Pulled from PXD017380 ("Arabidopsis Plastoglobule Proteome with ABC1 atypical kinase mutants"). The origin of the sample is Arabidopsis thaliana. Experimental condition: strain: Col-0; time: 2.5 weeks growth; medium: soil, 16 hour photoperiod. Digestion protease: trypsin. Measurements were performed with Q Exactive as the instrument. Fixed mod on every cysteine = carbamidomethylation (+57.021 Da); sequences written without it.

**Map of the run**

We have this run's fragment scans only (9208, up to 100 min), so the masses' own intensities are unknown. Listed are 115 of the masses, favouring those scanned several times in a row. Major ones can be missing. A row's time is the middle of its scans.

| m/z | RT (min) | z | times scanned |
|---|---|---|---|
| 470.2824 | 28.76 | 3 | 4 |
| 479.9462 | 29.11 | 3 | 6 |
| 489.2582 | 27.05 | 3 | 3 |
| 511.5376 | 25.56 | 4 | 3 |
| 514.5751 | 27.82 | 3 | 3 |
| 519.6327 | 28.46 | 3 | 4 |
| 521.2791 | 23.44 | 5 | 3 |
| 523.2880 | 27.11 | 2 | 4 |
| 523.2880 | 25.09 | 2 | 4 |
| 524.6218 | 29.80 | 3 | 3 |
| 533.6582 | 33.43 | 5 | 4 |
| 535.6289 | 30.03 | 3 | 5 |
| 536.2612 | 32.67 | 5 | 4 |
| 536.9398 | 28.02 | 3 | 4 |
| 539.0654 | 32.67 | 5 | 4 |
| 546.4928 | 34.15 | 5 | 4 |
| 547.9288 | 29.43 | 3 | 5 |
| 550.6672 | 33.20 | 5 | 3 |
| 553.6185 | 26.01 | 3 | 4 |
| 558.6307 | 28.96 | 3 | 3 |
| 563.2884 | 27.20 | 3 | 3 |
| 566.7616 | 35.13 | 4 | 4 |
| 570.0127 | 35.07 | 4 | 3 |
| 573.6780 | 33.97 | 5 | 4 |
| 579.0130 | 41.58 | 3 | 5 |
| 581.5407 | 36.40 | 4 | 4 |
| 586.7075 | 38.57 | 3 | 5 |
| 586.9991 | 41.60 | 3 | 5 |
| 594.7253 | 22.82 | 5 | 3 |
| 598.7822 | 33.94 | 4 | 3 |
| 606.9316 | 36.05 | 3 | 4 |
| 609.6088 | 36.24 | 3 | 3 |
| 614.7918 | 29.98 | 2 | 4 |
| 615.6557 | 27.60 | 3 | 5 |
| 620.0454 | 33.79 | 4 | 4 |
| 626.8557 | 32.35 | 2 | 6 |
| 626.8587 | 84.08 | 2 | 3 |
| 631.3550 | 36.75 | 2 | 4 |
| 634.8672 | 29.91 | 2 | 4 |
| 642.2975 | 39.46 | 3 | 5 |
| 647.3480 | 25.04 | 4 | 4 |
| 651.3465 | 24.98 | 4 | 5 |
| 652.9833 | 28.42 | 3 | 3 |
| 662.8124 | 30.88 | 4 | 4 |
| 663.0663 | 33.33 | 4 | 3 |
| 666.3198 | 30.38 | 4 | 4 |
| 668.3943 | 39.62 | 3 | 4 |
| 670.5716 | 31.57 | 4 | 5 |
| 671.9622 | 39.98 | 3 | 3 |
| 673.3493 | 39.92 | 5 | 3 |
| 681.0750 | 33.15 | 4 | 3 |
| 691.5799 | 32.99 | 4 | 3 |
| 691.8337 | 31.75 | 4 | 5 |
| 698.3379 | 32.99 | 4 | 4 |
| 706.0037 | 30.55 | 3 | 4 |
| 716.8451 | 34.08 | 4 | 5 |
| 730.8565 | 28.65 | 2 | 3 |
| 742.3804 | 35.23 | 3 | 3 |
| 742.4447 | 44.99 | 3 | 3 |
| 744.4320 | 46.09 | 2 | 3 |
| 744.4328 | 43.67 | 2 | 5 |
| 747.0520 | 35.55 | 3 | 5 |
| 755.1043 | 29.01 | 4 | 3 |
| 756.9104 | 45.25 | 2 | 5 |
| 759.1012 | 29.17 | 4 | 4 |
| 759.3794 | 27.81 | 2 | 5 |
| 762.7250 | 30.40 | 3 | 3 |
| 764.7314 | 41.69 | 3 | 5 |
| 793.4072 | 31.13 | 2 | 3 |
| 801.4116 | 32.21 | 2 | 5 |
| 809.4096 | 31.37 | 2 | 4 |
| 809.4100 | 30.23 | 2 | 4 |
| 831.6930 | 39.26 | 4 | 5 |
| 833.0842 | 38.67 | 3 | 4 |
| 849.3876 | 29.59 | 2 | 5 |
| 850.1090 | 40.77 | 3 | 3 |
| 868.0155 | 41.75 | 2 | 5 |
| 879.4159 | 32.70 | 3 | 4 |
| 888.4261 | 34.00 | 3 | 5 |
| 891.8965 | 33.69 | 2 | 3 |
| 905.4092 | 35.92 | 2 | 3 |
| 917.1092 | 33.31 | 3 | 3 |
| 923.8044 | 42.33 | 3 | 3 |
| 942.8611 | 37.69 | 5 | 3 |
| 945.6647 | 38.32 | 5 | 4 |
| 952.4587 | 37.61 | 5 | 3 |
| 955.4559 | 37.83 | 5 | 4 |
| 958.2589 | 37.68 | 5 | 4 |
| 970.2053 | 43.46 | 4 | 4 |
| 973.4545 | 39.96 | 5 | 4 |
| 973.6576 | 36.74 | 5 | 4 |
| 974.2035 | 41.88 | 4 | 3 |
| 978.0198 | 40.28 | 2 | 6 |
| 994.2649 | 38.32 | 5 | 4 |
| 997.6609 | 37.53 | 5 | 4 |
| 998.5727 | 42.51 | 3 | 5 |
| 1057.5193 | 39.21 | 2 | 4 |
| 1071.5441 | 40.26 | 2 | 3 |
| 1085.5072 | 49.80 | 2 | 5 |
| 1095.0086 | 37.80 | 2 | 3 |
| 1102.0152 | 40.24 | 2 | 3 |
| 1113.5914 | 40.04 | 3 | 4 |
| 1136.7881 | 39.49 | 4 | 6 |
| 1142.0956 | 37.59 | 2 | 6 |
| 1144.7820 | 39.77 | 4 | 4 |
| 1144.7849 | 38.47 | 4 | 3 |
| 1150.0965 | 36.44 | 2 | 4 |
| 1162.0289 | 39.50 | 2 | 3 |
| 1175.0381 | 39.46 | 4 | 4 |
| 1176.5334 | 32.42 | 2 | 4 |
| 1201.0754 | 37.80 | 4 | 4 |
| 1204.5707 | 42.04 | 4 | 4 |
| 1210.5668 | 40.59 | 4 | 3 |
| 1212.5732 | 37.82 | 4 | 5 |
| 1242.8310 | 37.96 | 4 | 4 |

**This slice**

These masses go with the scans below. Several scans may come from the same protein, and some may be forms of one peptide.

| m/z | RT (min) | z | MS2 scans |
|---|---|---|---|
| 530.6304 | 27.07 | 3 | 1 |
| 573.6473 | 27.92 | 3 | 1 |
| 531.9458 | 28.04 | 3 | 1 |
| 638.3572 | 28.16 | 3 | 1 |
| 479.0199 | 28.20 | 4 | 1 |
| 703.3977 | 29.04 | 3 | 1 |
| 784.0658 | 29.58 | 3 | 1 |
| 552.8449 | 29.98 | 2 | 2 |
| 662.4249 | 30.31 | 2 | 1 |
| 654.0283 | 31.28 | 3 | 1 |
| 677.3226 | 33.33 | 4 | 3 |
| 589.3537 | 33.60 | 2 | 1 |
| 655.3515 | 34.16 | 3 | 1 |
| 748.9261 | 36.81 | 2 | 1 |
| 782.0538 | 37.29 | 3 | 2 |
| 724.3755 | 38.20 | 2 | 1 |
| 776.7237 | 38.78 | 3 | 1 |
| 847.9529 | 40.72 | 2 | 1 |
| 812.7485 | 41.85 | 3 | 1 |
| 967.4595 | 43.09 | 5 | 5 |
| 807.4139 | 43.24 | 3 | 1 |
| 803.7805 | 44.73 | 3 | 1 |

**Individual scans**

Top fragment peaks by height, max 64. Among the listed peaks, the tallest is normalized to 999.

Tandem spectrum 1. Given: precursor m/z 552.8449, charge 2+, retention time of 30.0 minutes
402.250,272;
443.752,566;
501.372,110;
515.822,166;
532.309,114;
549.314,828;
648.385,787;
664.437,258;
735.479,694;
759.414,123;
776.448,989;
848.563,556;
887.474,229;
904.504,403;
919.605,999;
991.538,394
Shortlist:
  GQALAYLLKK: secure, 99%
From: Probable sucrose-phosphatase 2 (SPP2, Q9SJ66) (or a close relative)
Fragment ions: 919.61 y8 | 735.48 y6 | 848.56 y7 | 664.44 y5 | 515.82 y9-NH3 2+ | 501.37 y4

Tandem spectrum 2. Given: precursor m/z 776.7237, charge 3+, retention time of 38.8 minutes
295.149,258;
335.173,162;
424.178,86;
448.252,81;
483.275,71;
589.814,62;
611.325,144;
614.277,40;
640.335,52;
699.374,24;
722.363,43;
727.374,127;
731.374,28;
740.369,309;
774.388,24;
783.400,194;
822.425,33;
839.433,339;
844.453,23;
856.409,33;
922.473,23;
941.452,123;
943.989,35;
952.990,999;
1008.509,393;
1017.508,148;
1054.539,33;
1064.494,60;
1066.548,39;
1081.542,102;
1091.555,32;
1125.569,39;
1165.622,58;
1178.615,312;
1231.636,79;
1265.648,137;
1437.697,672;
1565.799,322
Shortlist:
  FFEPEIKGDSPELVEYIGMK: secure, 99%
From: a variant or close relative of Uncharacterized protein AT4g18810 (F28A21.220, Q9SN34)
Fragment ions: 952.99 y17 2+ | 1437.70 y13 | 1008.51 y18-H2O 2+ | 839.43 y7 | 1565.80 y14 | 1178.62 y10 | 740.37 y6 | 295.15 b2 | 783.40 y14 2+ | 335.17 y3 | 1017.51 y18 2+ | 611.33 y5 | 1265.65 y11 | 448.25 y4 | 589.81 y10 2+ | 640.34 internal-PEIKGD | 722.36 y6-H2O | 943.99 y17-H2O 2+ | 774.39 y14-H2O 2+

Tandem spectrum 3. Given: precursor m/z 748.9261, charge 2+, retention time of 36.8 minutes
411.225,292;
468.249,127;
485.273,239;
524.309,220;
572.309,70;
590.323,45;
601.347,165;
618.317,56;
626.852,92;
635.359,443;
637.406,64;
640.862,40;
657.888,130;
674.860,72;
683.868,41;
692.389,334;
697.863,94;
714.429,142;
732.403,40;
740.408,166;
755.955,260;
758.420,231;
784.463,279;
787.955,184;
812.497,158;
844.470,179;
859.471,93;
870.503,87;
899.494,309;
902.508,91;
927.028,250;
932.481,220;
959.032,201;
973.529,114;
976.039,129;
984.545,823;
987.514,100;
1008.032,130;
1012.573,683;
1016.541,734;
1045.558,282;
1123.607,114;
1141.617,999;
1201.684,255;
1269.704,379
Shortlist:
  LNKELDFILTYK: secure, 99%
From: Uncharacterized protein AT4g18810 (F28A21.220, Q9SN34)
Fragment ions: 1141.62 y9 | 1012.57 y8 | 635.36 y10 2+ | 1269.70 y10 | 899.49 y7 | 411.23 y3 | 784.46 y6 | 485.27 b4 | 524.31 y4 | 740.41 p-NH3 2+ | 468.25 b4-NH3 | 1123.61 y9-H2O | 973.53 b8 | 626.85 y10-NH3 2+ | 683.87 y11-NH3 2+

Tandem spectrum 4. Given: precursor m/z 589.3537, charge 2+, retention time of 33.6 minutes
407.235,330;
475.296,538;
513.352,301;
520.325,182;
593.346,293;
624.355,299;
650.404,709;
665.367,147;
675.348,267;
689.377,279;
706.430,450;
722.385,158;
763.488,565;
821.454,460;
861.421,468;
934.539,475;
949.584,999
Shortlist:
  DISVLHGVLPK: secure, 99%
From: Coumaroyl-CoA:anthocyanidin 3-O-glucoside-6''-O-coumaroyltransferase 2 (3AT2, Q9LR73) (or a close relative)
Fragment ions: 949.58 y9 | 650.40 y6 | 763.49 y7 | 475.30 y9 2+ | 934.54 b9 | 821.45 b8 | 722.39 b7 | 665.37 b6

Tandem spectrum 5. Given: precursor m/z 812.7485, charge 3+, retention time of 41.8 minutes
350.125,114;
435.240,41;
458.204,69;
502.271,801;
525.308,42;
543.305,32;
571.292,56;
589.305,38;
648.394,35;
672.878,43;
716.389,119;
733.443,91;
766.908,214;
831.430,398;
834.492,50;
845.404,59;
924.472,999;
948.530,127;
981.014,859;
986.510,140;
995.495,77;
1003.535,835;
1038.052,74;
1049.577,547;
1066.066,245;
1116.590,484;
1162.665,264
Shortlist:
  GM[Oxidation]TGLLWETSLLDPEEGIRFR: secure, 99%
From: Citrate synthase 4, mitochondrial (CSY4, P20115)
Fragment ions: 924.47 y15 2+ | 981.01 y16 2+ | 1003.54 y8 | 502.27 y8 2+ | 1116.59 y19 2+ | 831.43 y14 2+ | 1066.07 y18 2+ | 766.91 y13 2+ | 986.51 y8-NH3 | 716.39 y12 2+ | 458.20 b5-H2O | 571.29 b6-H2O | 525.31 b6-CH4SO | 589.31 b6 | 648.39 y5
Further peaks fit a co-eluting peptide: FSDLLTNTGIQFLR (2+, m/z 812.94): 733.44 y6 | 834.49 y7 | 948.53 y8 | 1049.58 y9 | 1162.67 y10

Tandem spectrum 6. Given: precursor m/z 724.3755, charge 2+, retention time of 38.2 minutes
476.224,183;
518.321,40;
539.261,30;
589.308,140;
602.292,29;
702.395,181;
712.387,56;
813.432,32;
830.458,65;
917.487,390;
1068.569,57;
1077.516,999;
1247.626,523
Shortlist:
  SLGICSQLIWDR: secure, 99%
From: Citrate synthase 4, mitochondrial (CSY4, P20115) (or a close relative)
Fragment ions: 1077.52 y8 | 1247.63 y10 | 917.49 y7 | 476.22 y3 | 702.40 y5 | 589.31 y4 | 830.46 y6 | 813.43 y6-NH3 | 539.26 y8 2+

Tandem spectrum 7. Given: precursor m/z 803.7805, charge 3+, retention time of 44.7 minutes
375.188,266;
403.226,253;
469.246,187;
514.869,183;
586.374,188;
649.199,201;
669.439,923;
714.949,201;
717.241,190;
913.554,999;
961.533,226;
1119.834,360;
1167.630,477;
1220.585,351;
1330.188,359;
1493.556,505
Shortlist:
  IFNLDLSHNLLTDPFPVLNVK: uncertain, 60%
From: Leucine-rich repeat-containing N-terminal plant-type domain-containing protein (C24_LOCUS3299, A0A5S9WLJ4), if the peptide is right
Fragment ions: 913.55 y8 | 669.44 y6 | 1167.63 b10 | 961.53 y17 2+

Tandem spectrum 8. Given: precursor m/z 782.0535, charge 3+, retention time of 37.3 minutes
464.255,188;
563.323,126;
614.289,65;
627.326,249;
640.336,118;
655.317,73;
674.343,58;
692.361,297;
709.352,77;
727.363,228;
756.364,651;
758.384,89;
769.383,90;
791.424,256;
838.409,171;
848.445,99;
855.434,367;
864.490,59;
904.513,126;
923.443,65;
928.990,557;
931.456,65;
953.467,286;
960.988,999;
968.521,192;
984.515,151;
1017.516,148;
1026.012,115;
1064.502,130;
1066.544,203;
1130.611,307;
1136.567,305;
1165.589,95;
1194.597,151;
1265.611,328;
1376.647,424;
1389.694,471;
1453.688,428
Compared with scan 2, the neutral mass is about 15.99 Da heavier. Shifted by that mass: that scan's y5 to 627.33, y6 to 756.36, y7 to 855.43, y10 to 1194.60, y13 to 1453.69.
Shortlist:
  FFEPEIKGDSPELVEYIGM[Oxidation]K: probable, 90%
From: a variant or close relative of Uncharacterized protein AT4g18810 (F28A21.220, Q9SN34)
Fragment ions: 960.99 y17 2+ | 756.36 y6 | 928.99 y17-CH4SO 2+ | 1389.69 y13-CH4SO | 1453.69 y13 | 1376.65 b12 | 855.43 y7 | 1130.61 y10-CH4SO | 692.36 y6-CH4SO | 627.33 y5 | 727.36 y13 2+ | 968.52 y8 | 464.26 y4 | 838.41 y7-NH3 | 1194.60 y10 | 1017.52 b18-NH3 2+ | 563.32 y5-CH4SO | 640.34 internal-PEIKGD | 1026.01 b18 2+ | 931.46 b8-NH3

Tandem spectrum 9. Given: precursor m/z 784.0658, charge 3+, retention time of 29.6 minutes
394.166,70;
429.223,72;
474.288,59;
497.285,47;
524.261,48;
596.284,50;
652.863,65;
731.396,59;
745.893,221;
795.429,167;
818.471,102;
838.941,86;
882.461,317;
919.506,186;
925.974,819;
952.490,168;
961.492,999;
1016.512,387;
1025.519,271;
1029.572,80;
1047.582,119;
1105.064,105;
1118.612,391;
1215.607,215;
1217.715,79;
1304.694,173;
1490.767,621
Shortlist:
  AASAQASSSVGESVAQTSEKDVLK: secure, 99%
From: Fe-S cluster assembly factor HCF101, chloroplastic (HCF101, Q6STH5)
Fragment ions: 961.49 y19 2+ | 925.97 y18 2+ | 1490.77 y14 | 1118.61 y10 | 1016.51 y20-H2O 2+ | 882.46 y17 2+ | 1025.52 y20 2+ | 745.89 y14 2+ | 919.51 y8 | 1304.69 y12 | 952.49 y19-H2O 2+ | 795.43 y15 2+ | 1047.58 y9 | 818.47 y7 | 838.94 y16 2+ | 1029.57 y9-H2O | 652.86 y12 2+ | 474.29 y4

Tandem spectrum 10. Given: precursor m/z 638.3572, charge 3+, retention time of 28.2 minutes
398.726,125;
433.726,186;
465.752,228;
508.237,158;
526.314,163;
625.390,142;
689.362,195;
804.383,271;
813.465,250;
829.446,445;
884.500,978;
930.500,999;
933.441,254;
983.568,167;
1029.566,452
Shortlist:
  IRQQVSTAVTYDKYLK: probable, 90%
From: Fe-S cluster assembly factor HCF101, chloroplastic (HCF101, Q6STH5)
Fragment ions: 930.50 y7 | 884.50 b8 | 1029.57 y8 | 829.45 y6 | 813.47 b7 | 465.75 y7 2+ | 983.57 b9 | 526.31 b4 | 625.39 b5 | 398.73 b7-NH3 2+

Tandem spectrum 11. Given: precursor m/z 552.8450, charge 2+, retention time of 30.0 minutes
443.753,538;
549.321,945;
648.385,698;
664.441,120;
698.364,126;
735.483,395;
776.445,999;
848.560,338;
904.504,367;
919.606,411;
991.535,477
The same precursor as scan 1 and at about the same time. Shared peaks include scan 1's y5, y6, y7 and y8.
Shortlist:
  GQALAYLLKK: probable, 90%
From: Probable sucrose-phosphatase 2 (SPP2, Q9SJ66) (or a close relative)
Fragment ions: 919.61 y8 | 735.48 y6 | 848.56 y7 | 664.44 y5

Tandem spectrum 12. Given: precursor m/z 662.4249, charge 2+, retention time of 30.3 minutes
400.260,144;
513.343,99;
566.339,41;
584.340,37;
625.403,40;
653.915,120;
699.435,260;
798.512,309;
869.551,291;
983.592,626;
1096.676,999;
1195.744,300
Shortlist:
  KVINAVSVIVGPK: secure, 99%
From: Uncharacterized protein AT4g18810 (F28A21.220, Q9SN34)
Fragment ions: 1096.68 y11 | 983.59 y10 | 798.51 y8 | 1195.74 y12 | 869.55 y9 | 699.44 y7 | 400.26 y4 | 653.92 p-NH3 2+ | 513.34 y5 | 625.40 b6

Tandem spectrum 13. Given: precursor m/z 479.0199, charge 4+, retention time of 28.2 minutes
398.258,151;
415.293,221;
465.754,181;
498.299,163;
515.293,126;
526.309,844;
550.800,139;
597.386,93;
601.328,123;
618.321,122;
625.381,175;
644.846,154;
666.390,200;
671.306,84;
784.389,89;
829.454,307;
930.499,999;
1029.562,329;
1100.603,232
Same neutral mass as scan 10, at another charge and at about the same time. Shared peaks include that scan's b4, b5, y6, y7, y7 2+ and y8.
Shortlist:
  IRQQVSTAVTYDKYLK: secure, 99%
From: Fe-S cluster assembly factor HCF101, chloroplastic (HCF101, Q6STH5)
Fragment ions: 930.50 y7 | 526.31 b4 | 1029.56 y8 | 829.45 y6 | 1100.60 y9 | 666.39 y5 | 465.75 y7 2+ | 625.38 b5 | 644.85 y11 2+ | 398.26 b3 | 550.80 y9 2+ | 515.29 y8 2+ | 601.33 y10 2+ | 597.39 a5

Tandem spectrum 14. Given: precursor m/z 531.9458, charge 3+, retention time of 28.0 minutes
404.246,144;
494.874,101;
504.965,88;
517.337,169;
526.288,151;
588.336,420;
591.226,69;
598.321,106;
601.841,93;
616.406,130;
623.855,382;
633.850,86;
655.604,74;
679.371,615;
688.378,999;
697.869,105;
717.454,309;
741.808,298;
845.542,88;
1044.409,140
Shortlist:
  SMEASENKTVLGSLK: secure, 99%
From: Dihydrofolate synthetase (DHFS, F4JYE9)
Fragment ions: 688.38 y13 2+ | 679.37 y13-H2O 2+ | 588.34 y11 2+ | 623.86 y12 2+ | 717.45 y7 | 517.34 y5 | 404.25 y4 | 616.41 y6 | 845.54 y8

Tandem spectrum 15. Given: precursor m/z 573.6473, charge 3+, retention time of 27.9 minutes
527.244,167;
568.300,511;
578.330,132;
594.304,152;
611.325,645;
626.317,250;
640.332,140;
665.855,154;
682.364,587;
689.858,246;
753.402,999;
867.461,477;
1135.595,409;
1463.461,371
Shortlist:
  NIIKDPGEVAAGHLER: probable, 90%
From: Coumaroyl-CoA:anthocyanidin 3-O-glucoside-6''-O-coumaroyltransferase 2 (3AT2, Q9LR73)
Fragment ions: 753.40 y7 | 611.33 y5 | 682.36 y6 | 568.30 y11 2+ | 867.46 b8 | 1135.60 y11 | 689.86 y13 2+ | 594.30 y5-NH3

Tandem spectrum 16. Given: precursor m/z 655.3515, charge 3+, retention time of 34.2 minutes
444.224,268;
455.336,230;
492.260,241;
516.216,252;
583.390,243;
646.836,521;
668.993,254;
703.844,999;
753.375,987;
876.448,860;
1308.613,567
Shortlist:
  LVFVVAMASDKDHVSFAK: uncertain, 60%
From: Dihydrofolate synthetase (DHFS, F4JYE9), if the peptide is right
Fragment ions: 703.84 y13 2+ | 753.38 y14 2+ | 876.45 y16 2+

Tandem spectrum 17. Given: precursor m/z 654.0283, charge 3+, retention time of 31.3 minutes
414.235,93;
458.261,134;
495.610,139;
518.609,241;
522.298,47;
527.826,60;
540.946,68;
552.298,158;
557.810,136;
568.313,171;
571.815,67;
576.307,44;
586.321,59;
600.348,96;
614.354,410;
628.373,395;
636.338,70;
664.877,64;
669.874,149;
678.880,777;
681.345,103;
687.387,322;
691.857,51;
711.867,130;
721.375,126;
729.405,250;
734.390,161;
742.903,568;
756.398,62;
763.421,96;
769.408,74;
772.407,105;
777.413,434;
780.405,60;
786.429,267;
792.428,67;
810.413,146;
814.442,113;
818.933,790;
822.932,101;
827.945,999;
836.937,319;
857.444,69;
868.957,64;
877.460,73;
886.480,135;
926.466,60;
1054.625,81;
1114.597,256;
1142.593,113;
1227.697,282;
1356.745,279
Shortlist:
  TLKDGITGKEALEQSTVAV: secure, 99%
From: Uncharacterized protein AT4g18810 (F28A21.220, Q9SN34)
Fragment ions: 827.95 b16-H2O 2+ | 678.88 b13 2+ | 742.90 b14 2+ | 777.41 b15-H2O 2+ | 614.35 b12 2+ | 628.37 b6 | 836.94 b16 2+ | 1227.70 b12 | 1356.75 b13 | 786.43 b8 | 1114.60 b11 | 729.41 b7 | 734.39 b14-NH3 2+ | 669.87 b13-H2O 2+ | 557.81 b11 2+ | 886.48 b17 2+ | 458.26 b4 | 414.24 internal-LKDG | 769.41 b8-NH3 | 877.46 b17-H2O 2+ | 586.32 y6-H2O | 522.30 b10 2+

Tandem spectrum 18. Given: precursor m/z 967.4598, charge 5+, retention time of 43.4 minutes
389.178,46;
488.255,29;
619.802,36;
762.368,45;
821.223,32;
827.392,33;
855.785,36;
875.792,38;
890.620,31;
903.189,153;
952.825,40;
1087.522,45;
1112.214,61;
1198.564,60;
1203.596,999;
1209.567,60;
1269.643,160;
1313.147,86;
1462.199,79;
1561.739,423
Shortlist: unassigned

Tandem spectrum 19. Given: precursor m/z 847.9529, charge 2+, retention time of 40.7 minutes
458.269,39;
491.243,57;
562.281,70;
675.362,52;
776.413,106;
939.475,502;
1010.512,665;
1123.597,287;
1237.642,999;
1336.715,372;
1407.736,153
Shortlist:
  STVAVNLAYTLAGMGAR: secure, 99%
From: Fe-S cluster assembly factor HCF101, chloroplastic (HCF101, Q6STH5)
Fragment ions: 1237.64 y12 | 1010.51 y10 | 939.48 y9 | 1336.72 y13 | 1123.60 y11 | 1407.74 y14 | 776.41 y8 | 562.28 y6 | 491.24 y5 | 675.36 y7 | 458.27 b5

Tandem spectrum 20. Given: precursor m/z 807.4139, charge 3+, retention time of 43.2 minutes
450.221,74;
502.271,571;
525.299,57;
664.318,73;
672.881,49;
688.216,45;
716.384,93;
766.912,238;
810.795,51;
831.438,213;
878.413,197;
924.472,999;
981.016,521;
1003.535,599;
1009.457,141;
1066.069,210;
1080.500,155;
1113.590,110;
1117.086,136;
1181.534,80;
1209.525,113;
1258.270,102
Compared with scan 5, the neutral mass is about 16.00 Da lighter. Recurring here: that scan's y8, y8 2+, y12 2+, y13 2+, y14 2+, y15 2+, y16 2+ and y18 2+.
Shortlist:
  GMTGLLWETSLLDPEEGIRFR: probable, 90%
From: Citrate synthase 4, mitochondrial (CSY4, P20115)
Fragment ions: 924.47 y15 2+ | 1003.54 y8 | 502.27 y8 2+ | 981.02 y16 2+ | 766.91 y13 2+ | 831.44 y14 2+ | 1066.07 y18 2+ | 716.38 y12 2+

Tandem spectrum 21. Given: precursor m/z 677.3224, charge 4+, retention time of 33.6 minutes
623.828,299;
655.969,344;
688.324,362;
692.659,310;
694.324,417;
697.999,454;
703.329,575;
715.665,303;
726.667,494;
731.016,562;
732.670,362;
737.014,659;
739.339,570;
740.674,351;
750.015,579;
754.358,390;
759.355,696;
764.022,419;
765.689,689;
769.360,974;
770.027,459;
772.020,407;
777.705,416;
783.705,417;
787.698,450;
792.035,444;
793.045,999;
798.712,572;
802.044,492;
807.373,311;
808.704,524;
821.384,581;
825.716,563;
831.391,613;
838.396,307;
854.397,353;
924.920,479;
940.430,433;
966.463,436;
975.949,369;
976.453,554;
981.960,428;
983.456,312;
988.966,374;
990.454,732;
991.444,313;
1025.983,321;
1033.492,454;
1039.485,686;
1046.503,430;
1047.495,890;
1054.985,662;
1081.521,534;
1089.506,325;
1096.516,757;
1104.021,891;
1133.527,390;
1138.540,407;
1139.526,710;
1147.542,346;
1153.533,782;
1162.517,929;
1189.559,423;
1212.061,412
Shortlist: unknown

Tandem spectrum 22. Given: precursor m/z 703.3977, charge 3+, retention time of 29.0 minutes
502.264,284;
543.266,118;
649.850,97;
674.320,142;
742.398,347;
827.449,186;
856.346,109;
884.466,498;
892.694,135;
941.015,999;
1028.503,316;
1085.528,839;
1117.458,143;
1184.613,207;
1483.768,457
Shortlist:
  KVINAVSVIVGPKEGDTPER: probable, 90%
From: Uncharacterized protein AT4g18810 (F28A21.220, Q9SN34)
Fragment ions: 941.02 y18 2+ | 1085.53 y10 | 884.47 y17 2+ | 1483.77 y14 | 742.40 y14 2+ | 1028.50 y9 | 502.26 y4 | 1184.61 y11 | 827.45 y16 2+ | 674.32 y6 | 543.27 y10 2+

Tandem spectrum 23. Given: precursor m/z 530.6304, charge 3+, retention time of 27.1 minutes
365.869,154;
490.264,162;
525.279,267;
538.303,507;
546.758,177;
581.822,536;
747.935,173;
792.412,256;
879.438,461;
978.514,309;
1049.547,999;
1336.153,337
Shortlist:
  ISNIIAVSSCKGGVGK: probable, 90%
From: Fe-S cluster assembly factor HCF101, chloroplastic (HCF101, Q6STH5)
Fragment ions: 1049.55 y11 | 581.82 y12 2+ | 879.44 y9 | 978.51 y10 | 525.28 y11 2+ | 792.41 y8

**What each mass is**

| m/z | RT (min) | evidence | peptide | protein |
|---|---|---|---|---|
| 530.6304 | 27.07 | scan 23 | ISNIIAVSSCKGGVGK | HCF101 |
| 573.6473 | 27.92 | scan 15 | NIIKDPGEVAAGHLER | 3AT2 |
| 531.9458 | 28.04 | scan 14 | SMEASENKTVLGSLK | DHFS |
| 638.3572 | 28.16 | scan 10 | IRQQVSTAVTYDKYLK | HCF101 |
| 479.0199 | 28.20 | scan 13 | IRQQVSTAVTYDKYLK | HCF101 |
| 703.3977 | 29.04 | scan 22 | KVINAVSVIVGPKEGDTPER | F28A21.220 |
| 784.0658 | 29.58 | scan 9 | AASAQASSSVGESVAQTSEKDVLK | HCF101 |
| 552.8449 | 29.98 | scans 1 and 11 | GQALAYLLKK | SPP2 (or a close relative) |
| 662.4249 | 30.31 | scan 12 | KVINAVSVIVGPK | F28A21.220 |
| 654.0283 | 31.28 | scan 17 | TLKDGITGKEALEQSTVAV | F28A21.220 |
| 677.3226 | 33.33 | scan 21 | unknown | - |
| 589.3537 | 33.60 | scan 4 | DISVLHGVLPK | 3AT2 (or a close relative) |
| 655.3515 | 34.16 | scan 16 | LVFVVAMASDKDHVSFAK (uncertain) | DHFS, if the peptide is right |
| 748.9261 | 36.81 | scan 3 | LNKELDFILTYK | F28A21.220 |
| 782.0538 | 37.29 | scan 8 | FFEPEIKGDSPELVEYIGM[Oxidation]K | a variant or close relative of F28A21.220 |
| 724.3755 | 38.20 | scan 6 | SLGICSQLIWDR | CSY4 (or a close relative) |
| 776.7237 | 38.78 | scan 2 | FFEPEIKGDSPELVEYIGMK | a variant or close relative of F28A21.220 |
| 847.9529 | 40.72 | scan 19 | STVAVNLAYTLAGMGAR | HCF101 |
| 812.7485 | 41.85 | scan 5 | GM[Oxidation]TGLLWETSLLDPEEGIRFR | CSY4 |
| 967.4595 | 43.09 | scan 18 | unknown | - |
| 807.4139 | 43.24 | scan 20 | GMTGLLWETSLLDPEEGIRFR | CSY4 |
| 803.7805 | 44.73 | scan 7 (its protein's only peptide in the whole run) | IFNLDLSHNLLTDPFPVLNVK (uncertain) | Leucine-rich repeat-containing N-terminal plant-type domain-containing protein (A0A5S9WLJ4), if the peptide is right (rests on one peptide) |

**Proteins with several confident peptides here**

- Scans 2, 3, 8, 12, 17 and 22: 5 peptides of Uncharacterized protein AT4g18810 (F28A21.220, Q9SN34) or of its close relatives.
- Scans 4 and 15: 2 peptides of Coumaroyl-CoA:anthocyanidin 3-O-glucoside-6''-O-coumaroyltransferase 2 (3AT2, Q9LR73). These scans cover residues 126-136 and 214-229 of its 465 residues. 1 of the peptides could also come from a close relative.
- Scans 5, 6 and 20: 2 peptides of Citrate synthase 4, mitochondrial (CSY4, P20115). These scans cover residues 82-102 and 436-447 of its 474 residues. 1 of the peptides could also come from a close relative.
- Scans 9, 10, 13, 19 and 23: 4 peptides of Fe-S cluster assembly factor HCF101, chloroplastic (HCF101, Q6STH5). These scans cover residues 62-85, 175-207 and 422-437 of its 532 residues.